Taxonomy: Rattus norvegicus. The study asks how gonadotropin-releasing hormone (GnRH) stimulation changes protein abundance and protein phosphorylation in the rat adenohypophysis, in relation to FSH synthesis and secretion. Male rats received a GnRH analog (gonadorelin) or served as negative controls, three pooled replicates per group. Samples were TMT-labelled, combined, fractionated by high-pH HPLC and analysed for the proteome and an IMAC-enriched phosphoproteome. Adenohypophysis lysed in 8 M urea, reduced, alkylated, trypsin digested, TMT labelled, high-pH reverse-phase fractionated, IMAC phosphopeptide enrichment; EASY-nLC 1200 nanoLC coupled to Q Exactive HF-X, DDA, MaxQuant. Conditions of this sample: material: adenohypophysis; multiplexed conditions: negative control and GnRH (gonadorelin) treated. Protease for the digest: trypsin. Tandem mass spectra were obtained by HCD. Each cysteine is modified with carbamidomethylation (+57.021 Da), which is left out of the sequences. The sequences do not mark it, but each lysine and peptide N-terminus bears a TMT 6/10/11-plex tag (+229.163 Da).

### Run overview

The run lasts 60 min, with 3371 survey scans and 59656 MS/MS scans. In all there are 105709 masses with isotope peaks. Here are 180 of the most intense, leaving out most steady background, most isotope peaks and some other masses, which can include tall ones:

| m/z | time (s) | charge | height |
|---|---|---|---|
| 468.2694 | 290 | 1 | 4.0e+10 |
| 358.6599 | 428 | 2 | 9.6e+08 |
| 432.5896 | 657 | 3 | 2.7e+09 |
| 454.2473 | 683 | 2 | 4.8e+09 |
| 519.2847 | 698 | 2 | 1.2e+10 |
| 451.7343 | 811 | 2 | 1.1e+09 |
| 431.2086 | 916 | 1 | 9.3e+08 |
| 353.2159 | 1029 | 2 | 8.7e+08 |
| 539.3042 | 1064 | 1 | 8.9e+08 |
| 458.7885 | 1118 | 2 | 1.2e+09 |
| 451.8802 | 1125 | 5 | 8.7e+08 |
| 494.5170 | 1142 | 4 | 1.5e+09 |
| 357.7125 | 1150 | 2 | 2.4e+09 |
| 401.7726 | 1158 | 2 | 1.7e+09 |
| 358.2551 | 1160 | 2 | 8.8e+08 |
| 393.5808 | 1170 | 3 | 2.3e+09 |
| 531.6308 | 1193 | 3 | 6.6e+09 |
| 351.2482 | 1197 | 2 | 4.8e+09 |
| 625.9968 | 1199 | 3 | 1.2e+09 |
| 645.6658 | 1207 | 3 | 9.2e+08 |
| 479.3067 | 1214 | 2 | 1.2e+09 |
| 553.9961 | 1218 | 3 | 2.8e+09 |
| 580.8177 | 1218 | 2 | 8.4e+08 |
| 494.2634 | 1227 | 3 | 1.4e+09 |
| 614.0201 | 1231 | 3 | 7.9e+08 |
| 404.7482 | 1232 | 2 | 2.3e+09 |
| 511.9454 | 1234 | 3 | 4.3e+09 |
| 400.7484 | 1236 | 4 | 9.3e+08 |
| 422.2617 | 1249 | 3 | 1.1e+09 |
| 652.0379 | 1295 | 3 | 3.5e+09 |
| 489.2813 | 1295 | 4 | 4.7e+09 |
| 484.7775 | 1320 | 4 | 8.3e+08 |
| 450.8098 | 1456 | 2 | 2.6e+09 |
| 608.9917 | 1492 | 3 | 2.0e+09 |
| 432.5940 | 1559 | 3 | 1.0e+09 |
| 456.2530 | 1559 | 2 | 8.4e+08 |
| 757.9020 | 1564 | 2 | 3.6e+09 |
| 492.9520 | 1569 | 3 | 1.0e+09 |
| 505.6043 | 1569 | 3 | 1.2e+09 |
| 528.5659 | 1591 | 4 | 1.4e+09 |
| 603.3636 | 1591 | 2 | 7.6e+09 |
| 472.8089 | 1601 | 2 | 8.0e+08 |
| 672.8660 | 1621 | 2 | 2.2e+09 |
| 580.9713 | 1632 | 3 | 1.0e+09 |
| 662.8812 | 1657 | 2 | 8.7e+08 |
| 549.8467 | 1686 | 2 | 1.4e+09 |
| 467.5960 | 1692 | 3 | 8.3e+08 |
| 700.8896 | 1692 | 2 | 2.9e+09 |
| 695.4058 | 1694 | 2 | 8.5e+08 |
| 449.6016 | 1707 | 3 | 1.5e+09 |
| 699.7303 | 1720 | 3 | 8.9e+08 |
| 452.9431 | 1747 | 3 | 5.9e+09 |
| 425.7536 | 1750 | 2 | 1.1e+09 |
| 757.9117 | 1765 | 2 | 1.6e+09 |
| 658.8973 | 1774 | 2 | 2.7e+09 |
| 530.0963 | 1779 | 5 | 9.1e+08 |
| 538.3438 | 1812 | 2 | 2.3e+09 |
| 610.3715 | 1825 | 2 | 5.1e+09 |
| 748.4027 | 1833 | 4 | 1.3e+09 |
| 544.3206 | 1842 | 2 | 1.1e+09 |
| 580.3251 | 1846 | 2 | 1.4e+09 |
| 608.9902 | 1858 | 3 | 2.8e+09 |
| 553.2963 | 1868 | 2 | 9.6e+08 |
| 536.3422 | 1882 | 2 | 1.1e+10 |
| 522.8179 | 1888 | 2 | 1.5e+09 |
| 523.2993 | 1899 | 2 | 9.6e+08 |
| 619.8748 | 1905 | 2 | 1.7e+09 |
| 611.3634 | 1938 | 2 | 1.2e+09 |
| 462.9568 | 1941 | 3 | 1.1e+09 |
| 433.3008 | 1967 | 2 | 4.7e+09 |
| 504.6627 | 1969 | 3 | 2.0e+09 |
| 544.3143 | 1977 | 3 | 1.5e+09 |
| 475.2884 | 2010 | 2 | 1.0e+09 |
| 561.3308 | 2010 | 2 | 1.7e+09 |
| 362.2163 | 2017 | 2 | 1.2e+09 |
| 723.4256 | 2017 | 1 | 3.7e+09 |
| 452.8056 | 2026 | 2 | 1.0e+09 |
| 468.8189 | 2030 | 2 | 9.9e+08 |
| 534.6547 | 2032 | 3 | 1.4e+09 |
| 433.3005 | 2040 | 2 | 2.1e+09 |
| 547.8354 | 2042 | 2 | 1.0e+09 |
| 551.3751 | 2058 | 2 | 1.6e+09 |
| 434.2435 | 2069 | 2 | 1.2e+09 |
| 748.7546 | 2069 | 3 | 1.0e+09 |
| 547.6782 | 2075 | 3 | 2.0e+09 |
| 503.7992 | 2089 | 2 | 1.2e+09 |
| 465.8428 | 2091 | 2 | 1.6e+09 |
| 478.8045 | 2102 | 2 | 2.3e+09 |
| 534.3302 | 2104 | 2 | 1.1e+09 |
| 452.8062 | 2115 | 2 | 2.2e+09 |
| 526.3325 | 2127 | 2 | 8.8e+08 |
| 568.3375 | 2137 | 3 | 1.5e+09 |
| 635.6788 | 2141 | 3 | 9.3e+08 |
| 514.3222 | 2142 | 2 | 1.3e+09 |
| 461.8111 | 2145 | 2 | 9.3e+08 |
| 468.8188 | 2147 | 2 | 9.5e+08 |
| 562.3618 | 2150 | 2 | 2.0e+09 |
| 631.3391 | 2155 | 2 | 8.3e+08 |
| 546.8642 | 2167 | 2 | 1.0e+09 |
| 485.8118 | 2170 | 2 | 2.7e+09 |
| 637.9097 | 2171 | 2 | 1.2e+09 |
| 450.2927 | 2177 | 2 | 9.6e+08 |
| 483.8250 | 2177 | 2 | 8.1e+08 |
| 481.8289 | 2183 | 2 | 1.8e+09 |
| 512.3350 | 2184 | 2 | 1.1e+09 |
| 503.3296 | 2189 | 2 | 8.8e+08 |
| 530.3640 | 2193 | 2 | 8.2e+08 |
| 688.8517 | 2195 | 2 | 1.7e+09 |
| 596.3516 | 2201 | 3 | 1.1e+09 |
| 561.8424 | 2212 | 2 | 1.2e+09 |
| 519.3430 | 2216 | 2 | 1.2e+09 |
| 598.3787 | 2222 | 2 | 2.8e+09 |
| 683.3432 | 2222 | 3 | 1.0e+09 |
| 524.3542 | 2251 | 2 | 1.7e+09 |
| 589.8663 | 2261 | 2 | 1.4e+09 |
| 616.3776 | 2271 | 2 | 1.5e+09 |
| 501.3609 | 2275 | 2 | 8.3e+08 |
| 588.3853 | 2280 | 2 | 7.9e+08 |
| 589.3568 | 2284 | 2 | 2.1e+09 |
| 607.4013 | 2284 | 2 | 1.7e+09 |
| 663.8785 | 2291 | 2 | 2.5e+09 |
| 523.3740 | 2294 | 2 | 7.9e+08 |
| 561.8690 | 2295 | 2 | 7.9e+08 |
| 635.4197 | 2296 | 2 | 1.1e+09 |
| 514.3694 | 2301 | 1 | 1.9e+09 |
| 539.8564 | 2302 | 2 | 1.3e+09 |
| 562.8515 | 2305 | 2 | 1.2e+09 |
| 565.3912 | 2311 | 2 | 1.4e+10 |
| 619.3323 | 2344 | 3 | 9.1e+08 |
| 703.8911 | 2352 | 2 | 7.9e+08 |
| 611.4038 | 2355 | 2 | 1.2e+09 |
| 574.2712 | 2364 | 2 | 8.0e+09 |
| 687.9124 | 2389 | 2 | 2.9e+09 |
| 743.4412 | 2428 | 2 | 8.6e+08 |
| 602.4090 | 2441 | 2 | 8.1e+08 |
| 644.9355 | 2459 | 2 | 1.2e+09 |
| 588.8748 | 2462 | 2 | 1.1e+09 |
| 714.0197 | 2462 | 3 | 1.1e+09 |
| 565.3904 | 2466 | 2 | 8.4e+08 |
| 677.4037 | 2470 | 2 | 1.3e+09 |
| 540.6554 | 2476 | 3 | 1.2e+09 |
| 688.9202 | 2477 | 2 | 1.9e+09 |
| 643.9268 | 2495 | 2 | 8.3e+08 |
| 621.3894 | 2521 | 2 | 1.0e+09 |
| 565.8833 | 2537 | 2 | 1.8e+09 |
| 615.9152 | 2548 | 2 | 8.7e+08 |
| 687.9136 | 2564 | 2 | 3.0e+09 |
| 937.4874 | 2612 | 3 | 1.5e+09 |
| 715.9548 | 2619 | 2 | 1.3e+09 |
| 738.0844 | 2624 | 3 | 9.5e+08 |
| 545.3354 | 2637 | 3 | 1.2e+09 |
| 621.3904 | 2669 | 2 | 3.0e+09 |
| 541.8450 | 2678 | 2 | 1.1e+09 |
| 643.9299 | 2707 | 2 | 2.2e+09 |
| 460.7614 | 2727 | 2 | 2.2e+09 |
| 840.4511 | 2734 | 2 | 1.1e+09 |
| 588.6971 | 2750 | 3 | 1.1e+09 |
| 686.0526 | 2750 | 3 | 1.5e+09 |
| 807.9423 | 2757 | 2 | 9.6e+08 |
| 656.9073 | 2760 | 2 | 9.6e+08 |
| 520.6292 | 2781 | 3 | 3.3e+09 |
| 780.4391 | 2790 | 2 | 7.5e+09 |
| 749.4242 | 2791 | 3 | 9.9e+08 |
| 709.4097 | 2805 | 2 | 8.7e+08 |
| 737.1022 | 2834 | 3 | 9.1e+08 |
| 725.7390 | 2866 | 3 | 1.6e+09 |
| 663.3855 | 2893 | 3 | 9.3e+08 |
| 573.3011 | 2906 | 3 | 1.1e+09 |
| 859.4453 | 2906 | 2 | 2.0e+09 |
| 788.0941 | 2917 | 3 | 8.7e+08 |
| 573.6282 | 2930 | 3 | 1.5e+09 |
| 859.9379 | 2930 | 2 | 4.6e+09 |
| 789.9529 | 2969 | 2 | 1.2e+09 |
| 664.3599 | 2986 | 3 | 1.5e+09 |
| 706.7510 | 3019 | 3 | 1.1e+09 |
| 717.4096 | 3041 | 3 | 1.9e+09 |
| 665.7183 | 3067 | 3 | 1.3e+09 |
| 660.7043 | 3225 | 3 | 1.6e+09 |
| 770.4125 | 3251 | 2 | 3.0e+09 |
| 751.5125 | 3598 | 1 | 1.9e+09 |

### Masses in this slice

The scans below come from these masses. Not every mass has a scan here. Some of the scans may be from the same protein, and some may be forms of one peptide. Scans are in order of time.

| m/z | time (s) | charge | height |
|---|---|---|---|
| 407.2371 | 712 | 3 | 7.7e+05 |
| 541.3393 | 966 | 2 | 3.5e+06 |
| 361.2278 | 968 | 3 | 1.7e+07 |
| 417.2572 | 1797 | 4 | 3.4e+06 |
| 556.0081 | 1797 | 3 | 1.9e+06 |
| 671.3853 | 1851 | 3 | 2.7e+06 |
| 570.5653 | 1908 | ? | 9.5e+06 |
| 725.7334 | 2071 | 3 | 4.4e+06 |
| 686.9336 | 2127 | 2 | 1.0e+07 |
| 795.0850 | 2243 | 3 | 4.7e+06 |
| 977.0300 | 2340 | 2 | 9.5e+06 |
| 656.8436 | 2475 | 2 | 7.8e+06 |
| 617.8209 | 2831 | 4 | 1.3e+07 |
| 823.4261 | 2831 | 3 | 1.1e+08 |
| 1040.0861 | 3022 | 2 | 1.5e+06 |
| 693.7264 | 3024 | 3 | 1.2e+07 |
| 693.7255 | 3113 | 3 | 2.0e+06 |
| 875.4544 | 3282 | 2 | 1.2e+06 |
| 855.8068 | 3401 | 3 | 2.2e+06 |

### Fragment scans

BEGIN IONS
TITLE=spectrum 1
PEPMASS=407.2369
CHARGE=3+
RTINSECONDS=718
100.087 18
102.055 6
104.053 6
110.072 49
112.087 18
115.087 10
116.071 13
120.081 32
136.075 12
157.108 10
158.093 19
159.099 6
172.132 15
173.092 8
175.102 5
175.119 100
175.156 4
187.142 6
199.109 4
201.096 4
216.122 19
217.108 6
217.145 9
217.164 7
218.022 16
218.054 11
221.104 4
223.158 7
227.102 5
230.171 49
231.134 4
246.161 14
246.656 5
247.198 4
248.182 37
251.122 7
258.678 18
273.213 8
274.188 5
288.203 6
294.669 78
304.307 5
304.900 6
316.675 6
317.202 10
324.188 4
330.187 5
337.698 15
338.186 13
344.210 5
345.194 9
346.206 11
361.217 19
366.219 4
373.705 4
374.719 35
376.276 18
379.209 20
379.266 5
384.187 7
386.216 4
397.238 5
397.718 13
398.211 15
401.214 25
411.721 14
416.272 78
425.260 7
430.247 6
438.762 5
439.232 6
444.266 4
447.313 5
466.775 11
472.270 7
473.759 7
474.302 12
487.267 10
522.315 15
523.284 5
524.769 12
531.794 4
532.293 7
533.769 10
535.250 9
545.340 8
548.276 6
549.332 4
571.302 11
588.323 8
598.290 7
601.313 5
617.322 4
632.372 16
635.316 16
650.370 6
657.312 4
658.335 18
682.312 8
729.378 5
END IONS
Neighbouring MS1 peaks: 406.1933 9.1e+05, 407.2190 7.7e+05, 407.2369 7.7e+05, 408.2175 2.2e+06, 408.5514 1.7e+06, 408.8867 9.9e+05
Ranking:
1) RSDSAISVR - secure
Source protein: TNF receptor associated factor 7 (Traf7, A0A8I6AMJ5)
Assignments:
| m/z | ion |
|---|---|
| 112.087 | immonium R-NH3 |
| 157.108 | y(1)-H2O |
| 158.093 | y(1)-NH3 |
| 175.119 | y(1) |
| 230.171 | tag ion |
| 274.188 | y(2) |
| 294.669 | b(3)++ |
| 338.186 | b(4)++ |
| 361.217 | y(3) |
| 373.705 | b(5)++ |
| 430.247 | b(6)++ |
| 473.759 | b(7)++ |
| 474.302 | y(4) |
| 545.340 | y(5) |
| 571.302 | b(3)-NH3 |
| 588.323 | b(3) |
| 632.372 | y(6) |
| 658.335 | b(4)-NH3 |
| 729.378 | b(5)-NH3 |

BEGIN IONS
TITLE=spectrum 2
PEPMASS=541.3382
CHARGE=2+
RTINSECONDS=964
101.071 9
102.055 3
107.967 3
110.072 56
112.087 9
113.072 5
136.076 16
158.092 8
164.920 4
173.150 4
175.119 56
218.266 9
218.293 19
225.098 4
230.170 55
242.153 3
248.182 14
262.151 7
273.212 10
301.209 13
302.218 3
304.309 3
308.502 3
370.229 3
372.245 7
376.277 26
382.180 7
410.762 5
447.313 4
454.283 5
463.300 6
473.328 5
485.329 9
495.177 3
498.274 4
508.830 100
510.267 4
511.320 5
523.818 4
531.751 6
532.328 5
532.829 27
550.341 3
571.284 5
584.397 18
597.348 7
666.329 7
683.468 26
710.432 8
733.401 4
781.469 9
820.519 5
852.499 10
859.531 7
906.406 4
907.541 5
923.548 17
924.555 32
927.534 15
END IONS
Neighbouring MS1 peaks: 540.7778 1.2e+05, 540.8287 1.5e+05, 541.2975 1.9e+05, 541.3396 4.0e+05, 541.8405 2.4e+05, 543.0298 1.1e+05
Ranking:
1) AAIVVHSR - secure
Source protein: Long-chain fatty acid transport protein 1 (Slc27a1, P97849)
Assignments:
| m/z | ion |
|---|---|
| 110.072 | immonium H |
| 112.087 | immonium R-NH3 |
| 158.092 | y(1)-NH3 |
| 175.119 | y(1) |
| 225.098 | HS internal |
| 230.170 | tag ion |
| 262.151 | y(2) |
| 273.212 | a(1) |
| 301.209 | b(1) |
| 372.245 | b(2) |
| 382.180 | y(3)-NH3 |
| 410.762 | b(6)++ |
| 454.283 | b(7)++ |
| 485.329 | b(3) |
| 498.274 | y(4) |
| 532.328 | p-H2O++ |
| 532.829 | p-NH3++ |
| 584.397 | b(4) |
| 597.348 | y(5) |
| 683.468 | b(5) |
| 710.432 | y(6) |
| 781.469 | y(7) |
| 820.519 | b(6) |

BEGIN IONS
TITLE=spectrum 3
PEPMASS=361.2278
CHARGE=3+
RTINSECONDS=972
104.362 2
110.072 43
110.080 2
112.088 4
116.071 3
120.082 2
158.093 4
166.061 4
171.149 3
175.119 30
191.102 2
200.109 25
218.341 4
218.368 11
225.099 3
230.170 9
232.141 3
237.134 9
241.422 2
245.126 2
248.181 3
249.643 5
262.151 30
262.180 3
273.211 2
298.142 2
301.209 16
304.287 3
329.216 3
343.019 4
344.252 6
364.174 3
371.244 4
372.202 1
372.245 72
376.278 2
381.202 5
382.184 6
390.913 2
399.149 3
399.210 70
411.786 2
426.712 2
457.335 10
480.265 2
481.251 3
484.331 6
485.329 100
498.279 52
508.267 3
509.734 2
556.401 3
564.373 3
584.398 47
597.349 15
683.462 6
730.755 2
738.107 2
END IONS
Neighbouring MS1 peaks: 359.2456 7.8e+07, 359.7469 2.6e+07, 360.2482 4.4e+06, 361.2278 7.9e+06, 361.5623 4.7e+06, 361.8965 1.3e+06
Same neutral mass as scan 2, at another charge and at about the same time. Shared peaks include scan 2's b(2), b(3), b(4), b(5), y(1), y(2), y(4) and y(5).
Ranking:
1) AAIVVHSR - secure
Source protein: Long-chain fatty acid transport protein 1 (Slc27a1, P97849)
Assignments:
| m/z | ion |
|---|---|
| 110.072 | immonium H |
| 112.088 | immonium R-NH3 |
| 158.093 | y(1)-NH3 |
| 175.119 | y(1) |
| 191.102 | y(3)-H2O++ |
| 200.109 | y(3)++ |
| 225.099 | HS internal |
| 230.170 | tag ion |
| 237.134 | VH internal |
| 245.126 | y(2)-NH3 |
| 249.643 | y(4)++ |
| 262.151 | y(2) |
| 273.211 | a(1) |
| 301.209 | b(1) |
| 344.252 | a(2) |
| 372.245 | b(2) |
| 381.202 | y(3)-H2O |
| 382.184 | y(3)-NH3 |
| 399.210 | y(3) |
| 457.335 | a(3) |
| 480.265 | y(4)-H2O |
| 481.251 | y(4)-NH3 |
| 485.329 | b(3) |
| 498.279 | y(4) |
| 556.401 | a(4) |
| 584.398 | b(4) |
| 597.349 | y(5) |
| 683.462 | b(5) |

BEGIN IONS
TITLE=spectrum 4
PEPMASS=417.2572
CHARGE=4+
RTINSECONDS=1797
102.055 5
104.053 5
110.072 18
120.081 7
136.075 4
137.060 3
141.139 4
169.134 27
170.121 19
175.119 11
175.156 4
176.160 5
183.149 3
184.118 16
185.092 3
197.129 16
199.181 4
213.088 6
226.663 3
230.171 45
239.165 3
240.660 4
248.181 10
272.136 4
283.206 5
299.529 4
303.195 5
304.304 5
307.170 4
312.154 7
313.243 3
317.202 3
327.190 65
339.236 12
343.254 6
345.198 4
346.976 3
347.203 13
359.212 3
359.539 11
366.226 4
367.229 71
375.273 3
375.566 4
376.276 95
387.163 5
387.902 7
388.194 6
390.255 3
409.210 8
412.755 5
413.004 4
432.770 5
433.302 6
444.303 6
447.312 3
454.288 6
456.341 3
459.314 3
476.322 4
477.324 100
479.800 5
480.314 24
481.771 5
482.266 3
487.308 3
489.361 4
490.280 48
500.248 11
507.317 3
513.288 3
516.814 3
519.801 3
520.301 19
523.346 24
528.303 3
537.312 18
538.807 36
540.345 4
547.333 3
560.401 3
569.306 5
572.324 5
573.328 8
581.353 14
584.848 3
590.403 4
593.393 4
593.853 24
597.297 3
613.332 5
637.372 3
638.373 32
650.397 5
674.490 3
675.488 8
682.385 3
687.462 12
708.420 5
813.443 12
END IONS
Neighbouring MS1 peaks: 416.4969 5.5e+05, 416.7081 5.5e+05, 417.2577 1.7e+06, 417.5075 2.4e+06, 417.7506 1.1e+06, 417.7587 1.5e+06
Ranking:
1) HLLDRDPLTK - secure
Source protein: Copine-7 (Cpne7, H1UBN0)
Assignments:
| m/z | ion |
|---|---|
| 110.072 | immonium H |
| 184.118 | b(1)++ |
| 185.092 | DP-CO internal |
| 213.088 | DP internal |
| 230.171 | tag ion |
| 239.165 | y(2)++ |
| 240.660 | b(2)++ |
| 272.136 | DR internal |
| 327.190 | b(6)+++ |
| 339.236 | a(1) |
| 359.539 | b(7)+++ |
| 367.229 | b(1) |
| 376.276 | y(1) |
| 387.163 | DRD internal |
| 412.755 | p-H2O++++ |
| 413.004 | p-NH3++++ |
| 432.770 | b(5)++ |
| 459.314 | y(2)-H2O |
| 477.324 | y(2) |
| 479.800 | y(6)++ |
| 480.314 | b(2) |
| 481.771 | b(6)-NH3++ |
| 490.280 | b(6)++ |
| 500.248 | LDRD internal |
| 528.303 | y(7)-H2O++ |
| 537.312 | y(7)++ |
| 538.807 | b(7)++ |
| 584.848 | y(8)-H2O++ |
| 590.403 | y(3) |
| 593.393 | b(3) |
| 593.853 | y(8)++ |
| 650.397 | y(9)++ |
| 687.462 | y(4) |
| 708.420 | b(4) |

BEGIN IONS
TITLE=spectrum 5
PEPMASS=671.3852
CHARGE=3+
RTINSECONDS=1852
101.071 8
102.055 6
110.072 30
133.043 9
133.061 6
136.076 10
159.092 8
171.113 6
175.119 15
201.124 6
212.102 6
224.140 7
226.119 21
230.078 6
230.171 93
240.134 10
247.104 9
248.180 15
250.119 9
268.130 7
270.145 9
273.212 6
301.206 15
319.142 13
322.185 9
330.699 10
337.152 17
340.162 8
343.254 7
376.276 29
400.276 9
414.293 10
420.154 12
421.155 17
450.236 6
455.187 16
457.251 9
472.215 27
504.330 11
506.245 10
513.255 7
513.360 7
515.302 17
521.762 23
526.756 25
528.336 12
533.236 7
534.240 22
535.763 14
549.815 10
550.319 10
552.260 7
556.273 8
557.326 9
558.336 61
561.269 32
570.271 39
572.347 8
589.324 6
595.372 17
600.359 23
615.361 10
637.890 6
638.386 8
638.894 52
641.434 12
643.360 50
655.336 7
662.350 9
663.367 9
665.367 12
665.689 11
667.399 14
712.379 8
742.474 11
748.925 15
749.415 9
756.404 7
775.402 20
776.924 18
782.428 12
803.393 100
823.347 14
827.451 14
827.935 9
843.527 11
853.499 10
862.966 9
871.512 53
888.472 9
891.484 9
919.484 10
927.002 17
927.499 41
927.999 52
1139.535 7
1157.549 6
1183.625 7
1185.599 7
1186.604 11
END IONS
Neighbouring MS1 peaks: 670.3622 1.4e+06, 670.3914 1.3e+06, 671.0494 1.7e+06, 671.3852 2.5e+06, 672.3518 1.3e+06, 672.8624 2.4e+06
Ranking:
1) AVDLEKDDYQK selected as M+1 - probable
Source protein: Hdc homolog, cell cycle regulator (Heca, F1M590)
Assignments:
| m/z | ion |
|---|---|
| 101.071 | immonium Q |
| 102.055 | immonium E |
| 136.076 | immonium Y |
| 230.171 | tag ion |
| 273.212 | a(1) |
| 301.206 | b(1) |
| 376.276 | y(1) |
| 400.276 | b(2) |
| 504.330 | y(2) |
| 515.302 | b(3) |
| 615.361 | b(7)++ |
| 665.367 | p-NH3+++ |
| 667.399 | y(3) |
| 748.925 | y(8)++ |
| 782.428 | y(4) |

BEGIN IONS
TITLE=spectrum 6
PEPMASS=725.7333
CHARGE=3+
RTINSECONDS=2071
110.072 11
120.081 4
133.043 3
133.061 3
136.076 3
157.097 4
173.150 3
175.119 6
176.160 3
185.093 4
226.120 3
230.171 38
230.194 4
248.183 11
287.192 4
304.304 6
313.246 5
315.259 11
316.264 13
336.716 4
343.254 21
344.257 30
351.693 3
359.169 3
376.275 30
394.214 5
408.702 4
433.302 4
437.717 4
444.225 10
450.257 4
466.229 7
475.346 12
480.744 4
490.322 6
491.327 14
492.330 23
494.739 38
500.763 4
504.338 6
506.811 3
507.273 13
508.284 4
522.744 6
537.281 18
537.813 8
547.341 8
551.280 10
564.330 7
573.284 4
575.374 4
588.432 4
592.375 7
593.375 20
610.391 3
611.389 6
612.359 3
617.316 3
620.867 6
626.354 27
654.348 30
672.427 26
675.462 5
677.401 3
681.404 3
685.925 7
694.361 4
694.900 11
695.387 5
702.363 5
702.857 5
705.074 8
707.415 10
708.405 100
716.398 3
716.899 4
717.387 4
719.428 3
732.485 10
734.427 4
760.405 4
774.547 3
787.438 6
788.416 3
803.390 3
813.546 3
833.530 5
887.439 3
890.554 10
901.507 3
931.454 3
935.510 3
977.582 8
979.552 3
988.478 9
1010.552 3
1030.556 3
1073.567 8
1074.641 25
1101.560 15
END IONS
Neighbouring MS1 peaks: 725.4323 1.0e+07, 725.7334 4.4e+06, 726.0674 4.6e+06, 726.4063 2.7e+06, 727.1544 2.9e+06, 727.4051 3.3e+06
Ranking:
1) TFSHDGGGLPSGTGSLVK - secure
Source protein: RPTOR independent companion of MTOR, complex 2 (Rictor, A0A8I5ZNG4)
Assignments:
| m/z | ion |
|---|---|
| 110.072 | immonium H |
| 120.081 | immonium F |
| 230.171 | tag ion |
| 351.693 | b(4)++ |
| 376.275 | y(1) |
| 437.717 | b(6)++ |
| 466.229 | b(7)++ |
| 475.346 | y(2) |
| 494.739 | b(8)++ |
| 551.280 | b(9)++ |
| 588.432 | y(3) |
| 675.462 | y(4) |
| 732.485 | y(5) |
| 833.530 | y(6) |
| 890.554 | y(7) |
| 931.454 | b(7) |
| 977.582 | y(8) |
| 988.478 | b(8) |
| 1073.567 | a(9) |
| 1074.641 | y(9) |
| 1101.560 | b(9) |

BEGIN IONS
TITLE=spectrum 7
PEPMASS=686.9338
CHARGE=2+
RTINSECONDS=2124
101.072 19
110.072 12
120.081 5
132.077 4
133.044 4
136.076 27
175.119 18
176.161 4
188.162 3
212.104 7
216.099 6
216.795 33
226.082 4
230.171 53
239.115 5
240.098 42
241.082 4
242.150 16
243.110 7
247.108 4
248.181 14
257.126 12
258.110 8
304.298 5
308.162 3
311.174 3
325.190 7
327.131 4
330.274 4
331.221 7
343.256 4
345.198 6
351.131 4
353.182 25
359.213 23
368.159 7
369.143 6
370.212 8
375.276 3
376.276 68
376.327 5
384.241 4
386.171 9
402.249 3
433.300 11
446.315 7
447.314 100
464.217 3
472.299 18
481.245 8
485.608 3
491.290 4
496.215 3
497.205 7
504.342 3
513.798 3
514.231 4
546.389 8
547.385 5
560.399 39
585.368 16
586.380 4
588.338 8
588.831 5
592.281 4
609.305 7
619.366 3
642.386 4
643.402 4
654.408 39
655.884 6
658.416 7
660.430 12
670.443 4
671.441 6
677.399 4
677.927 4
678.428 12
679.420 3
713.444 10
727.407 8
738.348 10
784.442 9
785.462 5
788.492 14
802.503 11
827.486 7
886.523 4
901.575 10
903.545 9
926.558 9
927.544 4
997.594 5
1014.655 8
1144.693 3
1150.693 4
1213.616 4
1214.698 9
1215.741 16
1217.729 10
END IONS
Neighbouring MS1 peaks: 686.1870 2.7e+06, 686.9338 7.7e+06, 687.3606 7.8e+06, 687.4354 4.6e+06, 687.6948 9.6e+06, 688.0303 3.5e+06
Ranking:
1) EILQNVAK - secure
Source protein: RPTOR independent companion of MTOR, complex 2 (Rictor, A0A8I5ZNG4)
Assignments:
| m/z | ion |
|---|---|
| 101.072 | immonium Q |
| 230.171 | tag ion |
| 331.221 | a(1) |
| 359.213 | b(1) |
| 376.276 | y(1) |
| 447.314 | y(2) |
| 472.299 | b(2) |
| 546.389 | y(3) |
| 643.402 | y(4)-NH3 |
| 660.430 | y(4) |
| 677.927 | p-H2O++ |
| 678.428 | p-NH3++ |
| 713.444 | b(4) |
| 788.492 | y(5) |
| 827.486 | b(5) |
| 901.575 | y(6) |
| 926.558 | b(6) |
| 997.594 | b(7) |
| 1014.655 | y(7) |

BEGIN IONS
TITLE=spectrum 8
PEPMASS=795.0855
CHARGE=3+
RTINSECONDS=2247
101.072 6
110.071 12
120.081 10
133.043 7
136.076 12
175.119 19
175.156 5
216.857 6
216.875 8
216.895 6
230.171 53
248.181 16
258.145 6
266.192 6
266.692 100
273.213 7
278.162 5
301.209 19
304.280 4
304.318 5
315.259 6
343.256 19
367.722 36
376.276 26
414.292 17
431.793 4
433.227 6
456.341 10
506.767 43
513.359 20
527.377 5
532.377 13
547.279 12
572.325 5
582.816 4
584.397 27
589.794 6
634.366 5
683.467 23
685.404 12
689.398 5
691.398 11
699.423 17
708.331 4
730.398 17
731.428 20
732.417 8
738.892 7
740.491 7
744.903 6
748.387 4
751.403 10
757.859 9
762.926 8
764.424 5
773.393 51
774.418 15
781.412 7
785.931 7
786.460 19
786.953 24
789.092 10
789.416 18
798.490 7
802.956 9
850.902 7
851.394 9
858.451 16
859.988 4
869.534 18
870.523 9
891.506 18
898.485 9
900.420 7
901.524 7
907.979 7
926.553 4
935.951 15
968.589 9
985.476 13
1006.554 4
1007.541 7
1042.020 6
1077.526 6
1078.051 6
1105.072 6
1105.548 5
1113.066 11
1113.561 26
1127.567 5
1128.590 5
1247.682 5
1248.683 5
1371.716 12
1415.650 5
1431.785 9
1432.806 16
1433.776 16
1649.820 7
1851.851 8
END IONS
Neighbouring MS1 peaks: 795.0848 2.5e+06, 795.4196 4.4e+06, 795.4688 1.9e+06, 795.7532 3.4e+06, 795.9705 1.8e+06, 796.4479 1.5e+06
Ranking:
1) ALVAVGEVCQDYDSDKR - secure
Source protein: Copine-7 (Cpne7, H1UBN0)
Assignments:
| m/z | ion |
|---|---|
| 101.072 | immonium Q |
| 133.043 | immonium C(cam) |
| 136.076 | immonium Y |
| 175.119 | y(1) |
| 230.171 | tag ion |
| 266.692 | y(2)++ |
| 273.213 | a(1) |
| 301.209 | b(1) |
| 367.722 | y(4)++ |
| 414.292 | b(2) |
| 506.767 | y(6)++ |
| 513.359 | b(3) |
| 532.377 | y(2) |
| 584.397 | b(4) |
| 683.467 | b(5) |
| 708.331 | y(9)++ |
| 740.491 | b(6) |
| 757.859 | y(10)++ |
| 789.092 | p-H2O+++ |
| 789.416 | p-NH3+++ |
| 850.902 | y(12)++ |
| 869.534 | b(7) |
| 900.420 | y(13)++ |
| 935.951 | y(14)++ |
| 968.589 | b(8) |
| 985.476 | y(15)++ |
| 1042.020 | y(16)++ |
| 1105.072 | b(16)++ |
| 1127.567 | y(7) |
| 1371.716 | b(11) |
| 1415.650 | y(9) |
| 1649.820 | b(13) |
| 1851.851 | b(15) |

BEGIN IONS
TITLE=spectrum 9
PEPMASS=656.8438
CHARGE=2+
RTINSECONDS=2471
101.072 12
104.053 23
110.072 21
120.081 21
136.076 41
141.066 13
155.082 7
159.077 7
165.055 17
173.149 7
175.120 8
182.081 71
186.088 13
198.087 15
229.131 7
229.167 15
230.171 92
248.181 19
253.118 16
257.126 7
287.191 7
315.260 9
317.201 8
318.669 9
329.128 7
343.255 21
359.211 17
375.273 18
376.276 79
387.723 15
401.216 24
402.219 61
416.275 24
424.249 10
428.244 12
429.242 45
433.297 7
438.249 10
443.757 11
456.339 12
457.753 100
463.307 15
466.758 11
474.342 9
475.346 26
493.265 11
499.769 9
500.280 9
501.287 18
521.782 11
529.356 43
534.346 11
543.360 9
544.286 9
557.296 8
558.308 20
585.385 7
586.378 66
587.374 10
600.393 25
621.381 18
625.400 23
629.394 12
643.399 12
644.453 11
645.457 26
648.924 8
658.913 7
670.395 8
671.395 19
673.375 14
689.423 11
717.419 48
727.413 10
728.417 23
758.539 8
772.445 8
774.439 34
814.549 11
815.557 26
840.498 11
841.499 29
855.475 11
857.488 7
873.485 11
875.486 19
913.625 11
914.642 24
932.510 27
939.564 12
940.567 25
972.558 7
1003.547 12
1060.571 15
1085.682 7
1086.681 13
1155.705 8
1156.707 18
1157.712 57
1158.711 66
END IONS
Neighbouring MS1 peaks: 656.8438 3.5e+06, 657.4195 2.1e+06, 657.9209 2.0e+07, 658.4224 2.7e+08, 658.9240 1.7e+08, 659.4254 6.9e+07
Ranking:
1) SVIGMGTGAGAY - secure
Source protein: Protein NDRG1 (Ndrg1, Q6JE36)
Assignments:
| m/z | ion |
|---|---|
| 104.053 | immonium M |
| 136.076 | immonium Y |
| 182.081 | y(1) |
| 186.088 | GAG internal |
| 230.171 | tag ion |
| 253.118 | y(2) |
| 257.126 | GAGA internal |
| 317.201 | b(1) |
| 416.275 | b(2) |
| 529.356 | b(3) |
| 586.378 | b(4) |
| 689.423 | a(5) |
| 717.419 | b(5) |
| 774.439 | b(6) |
| 875.486 | b(7) |
| 932.510 | b(8) |
| 1003.547 | b(9) |
| 1060.571 | b(10) |

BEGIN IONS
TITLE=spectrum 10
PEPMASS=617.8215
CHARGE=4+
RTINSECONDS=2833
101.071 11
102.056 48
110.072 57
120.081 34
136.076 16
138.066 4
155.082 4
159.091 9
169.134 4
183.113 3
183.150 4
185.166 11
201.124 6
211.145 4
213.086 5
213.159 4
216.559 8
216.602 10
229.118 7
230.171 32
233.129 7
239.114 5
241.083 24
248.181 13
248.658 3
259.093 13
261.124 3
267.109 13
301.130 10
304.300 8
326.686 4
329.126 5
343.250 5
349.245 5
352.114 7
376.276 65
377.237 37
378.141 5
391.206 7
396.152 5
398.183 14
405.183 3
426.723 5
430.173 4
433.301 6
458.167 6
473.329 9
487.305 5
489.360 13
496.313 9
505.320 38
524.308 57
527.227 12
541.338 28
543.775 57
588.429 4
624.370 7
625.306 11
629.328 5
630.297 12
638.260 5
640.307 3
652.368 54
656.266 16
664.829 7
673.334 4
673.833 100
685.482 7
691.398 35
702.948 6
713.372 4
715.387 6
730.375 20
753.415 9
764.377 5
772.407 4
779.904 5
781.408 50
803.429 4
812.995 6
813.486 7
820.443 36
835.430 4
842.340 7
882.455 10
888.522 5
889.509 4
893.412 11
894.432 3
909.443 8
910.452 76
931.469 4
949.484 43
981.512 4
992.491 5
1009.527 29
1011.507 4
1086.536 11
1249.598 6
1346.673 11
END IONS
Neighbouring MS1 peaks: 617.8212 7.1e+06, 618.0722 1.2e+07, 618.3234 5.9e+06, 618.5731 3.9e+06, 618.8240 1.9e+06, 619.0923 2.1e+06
Ranking:
1) FFQEEVIPYHEEWEK - secure
Source protein: Long-chain specific acyl-CoA dehydrogenase, mitochondrial (Acadl, P15650)
Assignments:
| m/z | ion |
|---|---|
| 101.071 | immonium Q |
| 102.056 | immonium E |
| 110.072 | immonium H |
| 120.081 | immonium F |
| 136.076 | immonium Y |
| 159.091 | immonium W |
| 183.150 | IP-CO internal |
| 185.166 | VI-CO internal |
| 201.124 | EV-CO internal |
| 211.145 | IP internal |
| 213.159 | VI internal |
| 229.118 | EV internal |
| 230.171 | tag ion |
| 233.129 | PY-CO internal |
| 239.114 | HE-CO internal |
| 241.083 | EE-H2O internal |
| 259.093 | EE internal |
| 261.124 | PY internal |
| 267.109 | HE internal |
| 301.130 | YH internal |
| 349.245 | a(1) |
| 376.276 | y(1) |
| 377.237 | b(1) |
| 378.141 | HEE-H2O internal |
| 396.152 | HEE internal |
| 398.183 | PYH internal |
| 430.173 | YHE internal |
| 487.305 | y(2)-H2O |
| 496.313 | a(2) |
| 505.320 | y(2) |
| 524.308 | b(2) |
| 527.227 | PYHE internal |
| 543.775 | y(6)++ |
| 624.370 | a(3) |
| 625.306 | y(7)++ |
| 652.368 | b(3) |
| 656.266 | PYHEE internal |
| 664.829 | y(8)-H2O++ |
| 673.833 | y(8)++ |
| 691.398 | y(3) |
| 730.375 | y(9)++ |
| 753.415 | a(4) |
| 764.377 | b(4)-NH3 |
| 779.904 | y(10)++ |
| 781.408 | b(4) |
| 820.443 | y(4) |
| 835.430 | y(11)-H2O++ |
| 882.455 | a(5) |
| 910.452 | b(5) |
| 931.469 | y(5)-H2O |
| 949.484 | y(5) |
| 992.491 | b(6)-NH3 |
| 1009.527 | b(6) |
| 1086.536 | y(6) |
| 1249.598 | y(7) |
| 1346.673 | y(8) |

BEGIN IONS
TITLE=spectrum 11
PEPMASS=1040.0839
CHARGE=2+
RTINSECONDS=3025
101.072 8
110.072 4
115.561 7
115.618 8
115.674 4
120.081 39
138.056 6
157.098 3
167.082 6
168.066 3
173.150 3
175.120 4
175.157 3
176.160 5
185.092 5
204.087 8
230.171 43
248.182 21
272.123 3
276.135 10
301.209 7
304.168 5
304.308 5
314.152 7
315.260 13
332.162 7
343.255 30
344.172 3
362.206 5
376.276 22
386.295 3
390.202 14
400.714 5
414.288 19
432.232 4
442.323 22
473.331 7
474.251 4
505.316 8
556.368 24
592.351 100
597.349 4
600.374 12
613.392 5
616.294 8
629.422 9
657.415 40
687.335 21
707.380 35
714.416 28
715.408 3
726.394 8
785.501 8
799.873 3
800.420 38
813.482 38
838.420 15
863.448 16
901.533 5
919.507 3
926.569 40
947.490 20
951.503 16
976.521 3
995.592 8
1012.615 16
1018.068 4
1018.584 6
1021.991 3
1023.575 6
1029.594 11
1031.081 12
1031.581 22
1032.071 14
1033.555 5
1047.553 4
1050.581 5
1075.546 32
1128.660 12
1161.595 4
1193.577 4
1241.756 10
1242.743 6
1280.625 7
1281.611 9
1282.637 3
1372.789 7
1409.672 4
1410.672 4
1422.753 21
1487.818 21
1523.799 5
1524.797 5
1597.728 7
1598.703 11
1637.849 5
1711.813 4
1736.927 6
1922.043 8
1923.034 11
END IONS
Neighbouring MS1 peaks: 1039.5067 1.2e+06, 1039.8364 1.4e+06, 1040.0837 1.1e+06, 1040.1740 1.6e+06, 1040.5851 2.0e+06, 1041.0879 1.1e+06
Ranking:
1) IVNTPFQVLMN[+0.9840]SEK - secure
Source protein: Transmembrane 9 superfamily member 4 (Tm9sf4, Q4KLL4)
Assignments:
| m/z | ion |
|---|---|
| 101.072 | immonium Q |
| 120.081 | immonium F |
| 230.171 | tag ion |
| 276.135 | FQ internal |
| 315.260 | a(1) |
| 343.255 | b(1) |
| 376.276 | y(1) |
| 442.323 | b(2) |
| 505.316 | y(2) |
| 556.368 | b(3) |
| 592.351 | y(3) |
| 629.422 | a(4) |
| 657.415 | b(4) |
| 707.380 | y(4) |
| 838.420 | y(5) |
| 901.533 | b(6) |
| 951.503 | y(6) |
| 1029.594 | b(7) |
| 1031.081 | p-H2O++ |
| 1031.581 | p-H2O++ isotope |
| 1033.555 | y(7)-NH3 |
| 1050.581 | y(7) |
| 1128.660 | b(8) |
| 1161.595 | y(8)-NH3 |
| 1241.756 | b(9) |
| 1372.789 | b(10) |
| 1422.753 | y(10) |
| 1487.818 | b(11) |
| 1523.799 | y(11) |
| 1524.797 | y(11) isotope |
| 1637.849 | y(12) |
| 1736.927 | y(13) |

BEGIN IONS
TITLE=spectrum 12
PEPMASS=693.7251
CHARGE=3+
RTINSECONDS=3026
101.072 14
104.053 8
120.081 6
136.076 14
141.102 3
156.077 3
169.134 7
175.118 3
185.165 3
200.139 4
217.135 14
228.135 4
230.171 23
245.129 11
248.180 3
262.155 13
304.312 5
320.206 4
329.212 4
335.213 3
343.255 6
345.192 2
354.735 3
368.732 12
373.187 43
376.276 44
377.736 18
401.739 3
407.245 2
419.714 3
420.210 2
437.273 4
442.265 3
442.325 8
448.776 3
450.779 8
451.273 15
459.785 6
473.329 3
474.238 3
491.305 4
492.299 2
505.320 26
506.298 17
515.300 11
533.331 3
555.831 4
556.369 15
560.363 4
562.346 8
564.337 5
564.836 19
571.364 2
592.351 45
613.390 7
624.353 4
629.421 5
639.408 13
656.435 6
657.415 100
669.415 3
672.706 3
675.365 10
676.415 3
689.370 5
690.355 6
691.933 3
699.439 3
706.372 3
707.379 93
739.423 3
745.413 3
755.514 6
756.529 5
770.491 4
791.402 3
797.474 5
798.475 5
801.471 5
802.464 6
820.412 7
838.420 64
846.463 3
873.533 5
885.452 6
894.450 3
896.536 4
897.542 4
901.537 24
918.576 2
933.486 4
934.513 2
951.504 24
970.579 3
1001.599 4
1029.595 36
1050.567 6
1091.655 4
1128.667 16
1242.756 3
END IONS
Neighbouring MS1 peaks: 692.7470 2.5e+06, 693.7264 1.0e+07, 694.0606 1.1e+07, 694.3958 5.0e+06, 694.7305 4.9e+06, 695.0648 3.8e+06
Same neutral mass as scan 11, at another charge and at about the same time. Recurring here: that scan's b(8), y(1), y(2), y(3), y(4), y(5), y(6) and y(7).
Ranking:
1) IVNTPFQVLMN[+0.9840]SEK - secure
Source protein: Transmembrane 9 superfamily member 4 (Tm9sf4, Q4KLL4)
Assignments:
| m/z | ion |
|---|---|
| 101.072 | immonium Q |
| 104.053 | immonium M |
| 120.081 | immonium F |
| 200.139 | QV-CO internal |
| 217.135 | PF-CO internal |
| 228.135 | QV internal |
| 230.171 | tag ion |
| 245.129 | PF internal |
| 343.255 | b(1) |
| 345.192 | y(4)-H2O++ |
| 373.187 | PFQ internal |
| 376.276 | y(1) |
| 419.714 | y(5)++ |
| 442.325 | b(2) |
| 474.238 | TPFQ internal |
| 505.320 | y(2) |
| 556.369 | b(3) |
| 592.351 | y(3) |
| 629.421 | a(4) |
| 639.408 | b(4)-H2O |
| 657.415 | b(4) |
| 689.370 | y(4)-H2O |
| 690.355 | y(4)-NH3 |
| 707.379 | y(4) |
| 820.412 | y(5)-H2O |
| 838.420 | y(5) |
| 901.537 | b(6) |
| 933.486 | y(6)-H2O |
| 951.504 | y(6) |
| 1001.599 | a(7) |
| 1029.595 | b(7) |
| 1050.567 | y(7) |
| 1128.667 | b(8) |

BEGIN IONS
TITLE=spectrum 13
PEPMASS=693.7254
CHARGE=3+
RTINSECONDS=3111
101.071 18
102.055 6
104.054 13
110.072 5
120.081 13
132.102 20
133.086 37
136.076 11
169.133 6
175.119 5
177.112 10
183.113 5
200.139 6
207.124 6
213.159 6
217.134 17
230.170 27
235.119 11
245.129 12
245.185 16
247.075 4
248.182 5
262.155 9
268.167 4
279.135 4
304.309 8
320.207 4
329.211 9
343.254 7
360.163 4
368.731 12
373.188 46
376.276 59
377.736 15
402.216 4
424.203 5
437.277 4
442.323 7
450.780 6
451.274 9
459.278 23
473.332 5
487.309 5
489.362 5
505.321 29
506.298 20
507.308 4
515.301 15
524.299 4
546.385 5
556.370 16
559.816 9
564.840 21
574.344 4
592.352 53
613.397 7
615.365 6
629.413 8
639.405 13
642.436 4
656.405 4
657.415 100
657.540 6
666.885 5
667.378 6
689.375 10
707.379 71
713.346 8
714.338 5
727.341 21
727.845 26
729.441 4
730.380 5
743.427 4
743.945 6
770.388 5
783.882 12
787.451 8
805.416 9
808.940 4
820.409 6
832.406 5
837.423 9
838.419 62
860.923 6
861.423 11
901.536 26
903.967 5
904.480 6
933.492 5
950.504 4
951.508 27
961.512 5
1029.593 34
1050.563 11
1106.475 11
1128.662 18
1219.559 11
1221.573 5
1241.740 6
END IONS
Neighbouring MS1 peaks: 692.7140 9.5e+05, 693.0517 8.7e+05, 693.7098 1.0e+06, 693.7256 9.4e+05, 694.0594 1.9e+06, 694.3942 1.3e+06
The same precursor as scan 12. The peaks in common include that scan's b(8), y(1), y(2), y(3), y(4), y(5), y(6) and y(7).
Ranking:
1) IVNTPFQVLMN[+0.9840]SEK - secure
Source protein: Transmembrane 9 superfamily member 4 (Tm9sf4, Q4KLL4)
Assignments:
| m/z | ion |
|---|---|
| 101.071 | immonium Q |
| 102.055 | immonium E |
| 104.054 | immonium M |
| 120.081 | immonium F |
| 213.159 | VL internal |
| 217.134 | PF-CO internal |
| 230.170 | tag ion |
| 245.129 | PF internal |
| 247.075 | MN[+0.9840] internal |
| 343.254 | b(1) |
| 373.188 | PFQ internal |
| 376.276 | y(1) |
| 442.323 | b(2) |
| 487.309 | y(2)-H2O |
| 505.321 | y(2) |
| 556.370 | b(3) |
| 574.344 | y(3)-H2O |
| 592.352 | y(3) |
| 639.405 | b(4)-H2O |
| 657.415 | b(4) |
| 707.379 | y(4) |
| 820.409 | y(5)-H2O |
| 838.419 | y(5) |
| 901.536 | b(6) |
| 933.492 | y(6)-H2O |
| 951.508 | y(6) |
| 1029.593 | b(7) |
| 1050.563 | y(7) |
| 1128.662 | b(8) |
| 1241.740 | b(9) |

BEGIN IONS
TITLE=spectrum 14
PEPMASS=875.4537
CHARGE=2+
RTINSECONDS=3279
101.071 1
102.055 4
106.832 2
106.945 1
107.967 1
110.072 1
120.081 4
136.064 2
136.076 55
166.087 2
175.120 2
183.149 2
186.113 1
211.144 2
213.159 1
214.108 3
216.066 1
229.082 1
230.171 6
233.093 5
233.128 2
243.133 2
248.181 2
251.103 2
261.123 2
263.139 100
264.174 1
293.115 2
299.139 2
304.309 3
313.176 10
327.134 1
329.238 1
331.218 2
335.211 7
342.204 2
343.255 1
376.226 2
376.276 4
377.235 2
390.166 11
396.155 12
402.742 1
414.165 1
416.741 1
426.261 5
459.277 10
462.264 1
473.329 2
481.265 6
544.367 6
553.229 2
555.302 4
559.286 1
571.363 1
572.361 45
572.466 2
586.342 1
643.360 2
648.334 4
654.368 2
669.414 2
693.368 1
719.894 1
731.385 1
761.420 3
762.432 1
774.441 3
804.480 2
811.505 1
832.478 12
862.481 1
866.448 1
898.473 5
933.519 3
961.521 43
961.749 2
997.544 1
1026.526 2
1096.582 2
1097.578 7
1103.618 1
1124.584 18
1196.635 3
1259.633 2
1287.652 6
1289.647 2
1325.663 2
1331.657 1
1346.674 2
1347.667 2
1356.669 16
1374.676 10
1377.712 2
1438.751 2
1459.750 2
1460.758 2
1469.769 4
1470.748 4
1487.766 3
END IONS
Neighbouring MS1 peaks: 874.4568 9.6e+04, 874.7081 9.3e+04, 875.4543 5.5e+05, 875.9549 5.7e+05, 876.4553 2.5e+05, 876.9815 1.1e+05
Ranking:
1) TQLPYEYYSLPF - secure
Source protein: Transmembrane 9 superfamily member 4 (Tm9sf4, Q4KLL4)
Assignments:
| m/z | ion |
|---|---|
| 101.071 | immonium Q |
| 102.055 | immonium E |
| 120.081 | immonium F |
| 136.076 | immonium Y |
| 166.087 | y(1) |
| 183.149 | LP-CO internal |
| 211.144 | LP internal |
| 230.171 | tag ion |
| 233.093 | YS-H2O internal |
| 233.128 | PY-CO internal |
| 251.103 | YS internal |
| 261.123 | PY internal |
| 263.139 | y(2) |
| 293.115 | YE internal |
| 299.139 | YY-CO internal |
| 327.134 | YY internal |
| 331.218 | b(1) |
| 376.226 | y(3) |
| 390.166 | PYE internal |
| 396.155 | YYS-H2O internal |
| 414.165 | YYS internal |
| 459.277 | b(2) |
| 544.367 | a(3) |
| 553.229 | PYEY internal |
| 572.361 | b(3) |
| 669.414 | b(4) |
| 804.480 | a(5) |
| 832.478 | b(5) |
| 866.448 | p-H2O++ |
| 933.519 | a(6) |
| 961.521 | b(6) |
| 1096.582 | a(7) |
| 1124.584 | b(7) |
| 1287.652 | b(8) |
| 1356.669 | b(9)-H2O |
| 1374.676 | b(9) |
| 1470.748 | b(10)-NH3 |
| 1487.766 | b(10) |

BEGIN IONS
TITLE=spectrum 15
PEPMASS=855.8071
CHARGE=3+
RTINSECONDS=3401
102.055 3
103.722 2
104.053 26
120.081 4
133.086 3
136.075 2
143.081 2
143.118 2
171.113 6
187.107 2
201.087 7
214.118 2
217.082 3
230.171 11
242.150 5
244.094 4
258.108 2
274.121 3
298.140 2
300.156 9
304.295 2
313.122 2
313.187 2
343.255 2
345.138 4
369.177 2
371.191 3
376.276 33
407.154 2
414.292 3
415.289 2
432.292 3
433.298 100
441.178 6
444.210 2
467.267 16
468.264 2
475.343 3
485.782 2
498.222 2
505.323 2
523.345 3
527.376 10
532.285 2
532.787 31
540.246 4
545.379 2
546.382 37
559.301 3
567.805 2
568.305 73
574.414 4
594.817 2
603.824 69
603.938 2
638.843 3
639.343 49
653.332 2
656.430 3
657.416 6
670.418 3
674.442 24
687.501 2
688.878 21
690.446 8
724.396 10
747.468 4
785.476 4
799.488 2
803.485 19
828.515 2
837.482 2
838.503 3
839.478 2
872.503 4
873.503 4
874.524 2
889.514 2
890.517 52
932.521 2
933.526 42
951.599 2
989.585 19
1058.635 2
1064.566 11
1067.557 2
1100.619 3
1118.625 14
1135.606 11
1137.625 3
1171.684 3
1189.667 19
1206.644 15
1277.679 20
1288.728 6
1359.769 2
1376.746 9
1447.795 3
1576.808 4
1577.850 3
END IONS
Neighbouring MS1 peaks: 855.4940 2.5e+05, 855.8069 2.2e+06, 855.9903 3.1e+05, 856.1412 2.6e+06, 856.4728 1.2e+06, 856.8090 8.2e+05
Ranking:
1) ALIYGGEMAAAVAEVSEQLGK - secure
Source protein: Long-chain fatty acid transport protein 1 (Slc27a1, P97849)
Assignments:
| m/z | ion |
|---|---|
| 102.055 | immonium E |
| 104.053 | immonium M |
| 136.075 | immonium Y |
| 143.081 | AA internal |
| 143.118 | AV-CO internal |
| 171.113 | AV internal |
| 187.107 | VS internal |
| 201.087 | AE internal |
| 214.118 | AAA internal |
| 217.082 | SE internal |
| 230.171 | tag ion |
| 242.150 | QL internal |
| 244.094 | GGE internal |
| 258.108 | EQ internal |
| 274.121 | MAA internal |
| 300.156 | VAE internal |
| 313.187 | AAAV internal |
| 371.191 | EQL internal |
| 376.276 | y(1) |
| 414.292 | b(2) |
| 415.289 | y(2)-H2O |
| 433.298 | y(2) |
| 444.210 | VSEQ internal |
| 527.376 | b(3) |
| 546.382 | y(3) |
| 656.430 | y(4)-H2O |
| 657.416 | y(4)-NH3 |
| 674.442 | y(4) |
| 690.446 | b(4) |
| 747.468 | b(5) |
| 785.476 | y(5)-H2O |
| 803.485 | y(5) |
| 872.503 | y(6)-H2O |
| 873.503 | y(6)-H2O isotope |
| 890.517 | y(6) |
| 933.526 | b(7) |
| 989.585 | y(7) |
| 1064.566 | b(8) |
| 1067.557 | y(19)-H2O++ |
| 1100.619 | y(8)-H2O |
| 1118.625 | y(8) |
| 1135.606 | b(9) |
| 1189.667 | y(9) |
| 1206.644 | b(10) |
| 1277.679 | b(11) |
| 1288.728 | y(10) |
| 1359.769 | y(11) |
| 1376.746 | b(12) |
| 1447.795 | b(13) |

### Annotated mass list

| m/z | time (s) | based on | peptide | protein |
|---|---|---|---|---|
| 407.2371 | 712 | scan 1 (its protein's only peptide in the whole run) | RSDSAISVR | Traf7 (rests on one peptide) |
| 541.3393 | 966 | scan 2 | AAIVVHSR | Slc27a1 |
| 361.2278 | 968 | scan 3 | AAIVVHSR | Slc27a1 |
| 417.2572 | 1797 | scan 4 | HLLDRDPLTK | Cpne7 |
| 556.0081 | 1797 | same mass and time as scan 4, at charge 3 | HLLDRDPLTK | Cpne7 |
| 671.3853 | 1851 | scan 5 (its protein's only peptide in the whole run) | AVDLEKDDYQK selected as M+1 | Heca (rests on one peptide) |
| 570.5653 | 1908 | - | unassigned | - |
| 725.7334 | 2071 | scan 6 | TFSHDGGGLPSGTGSLVK | Rictor |
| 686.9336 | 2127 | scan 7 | EILQNVAK | Rictor |
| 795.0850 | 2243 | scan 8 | ALVAVGEVCQDYDSDKR | Cpne7 |
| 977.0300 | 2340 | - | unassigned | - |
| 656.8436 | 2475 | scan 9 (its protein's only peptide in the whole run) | SVIGMGTGAGAY | Ndrg1 (rests on one peptide) |
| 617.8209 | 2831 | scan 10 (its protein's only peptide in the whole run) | FFQEEVIPYHEEWEK | Acadl (rests on one peptide) |
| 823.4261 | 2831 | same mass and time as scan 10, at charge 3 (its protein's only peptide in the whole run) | FFQEEVIPYHEEWEK | Acadl (rests on one peptide) |
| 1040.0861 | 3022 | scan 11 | IVNTPFQVLMN[+0.9840]SEK | Tm9sf4 |
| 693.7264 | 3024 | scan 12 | IVNTPFQVLMN[+0.9840]SEK | Tm9sf4 |
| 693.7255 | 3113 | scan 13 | IVNTPFQVLMN[+0.9840]SEK | Tm9sf4 |
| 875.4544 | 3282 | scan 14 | TQLPYEYYSLPF | Tm9sf4 |
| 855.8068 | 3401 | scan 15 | ALIYGGEMAAAVAEVSEQLGK | Slc27a1 |

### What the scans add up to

- Scans 2, 3 and 15: 2 peptides of Long-chain fatty acid transport protein 1 (Slc27a1, P97849). These scans cover residues 178-198 and 258-265 of its 646 residues.
- Scans 4 and 8: 2 peptides of Copine-7 (Cpne7, H1UBN0). These scans cover residues 30-39 and 339-355 of its 556 residues.
- Scans 6 and 7: 2 peptides of RPTOR independent companion of MTOR, complex 2 (Rictor, A0A8I5ZNG4). These scans cover residues 40-47 and 1484-1501 of its 1733 residues.
- Scans 11, 12, 13 and 14: 2 peptides of Transmembrane 9 superfamily member 4 (Tm9sf4, Q4KLL4). These scans cover residues 52-63 and 85-98 of its 643 residues.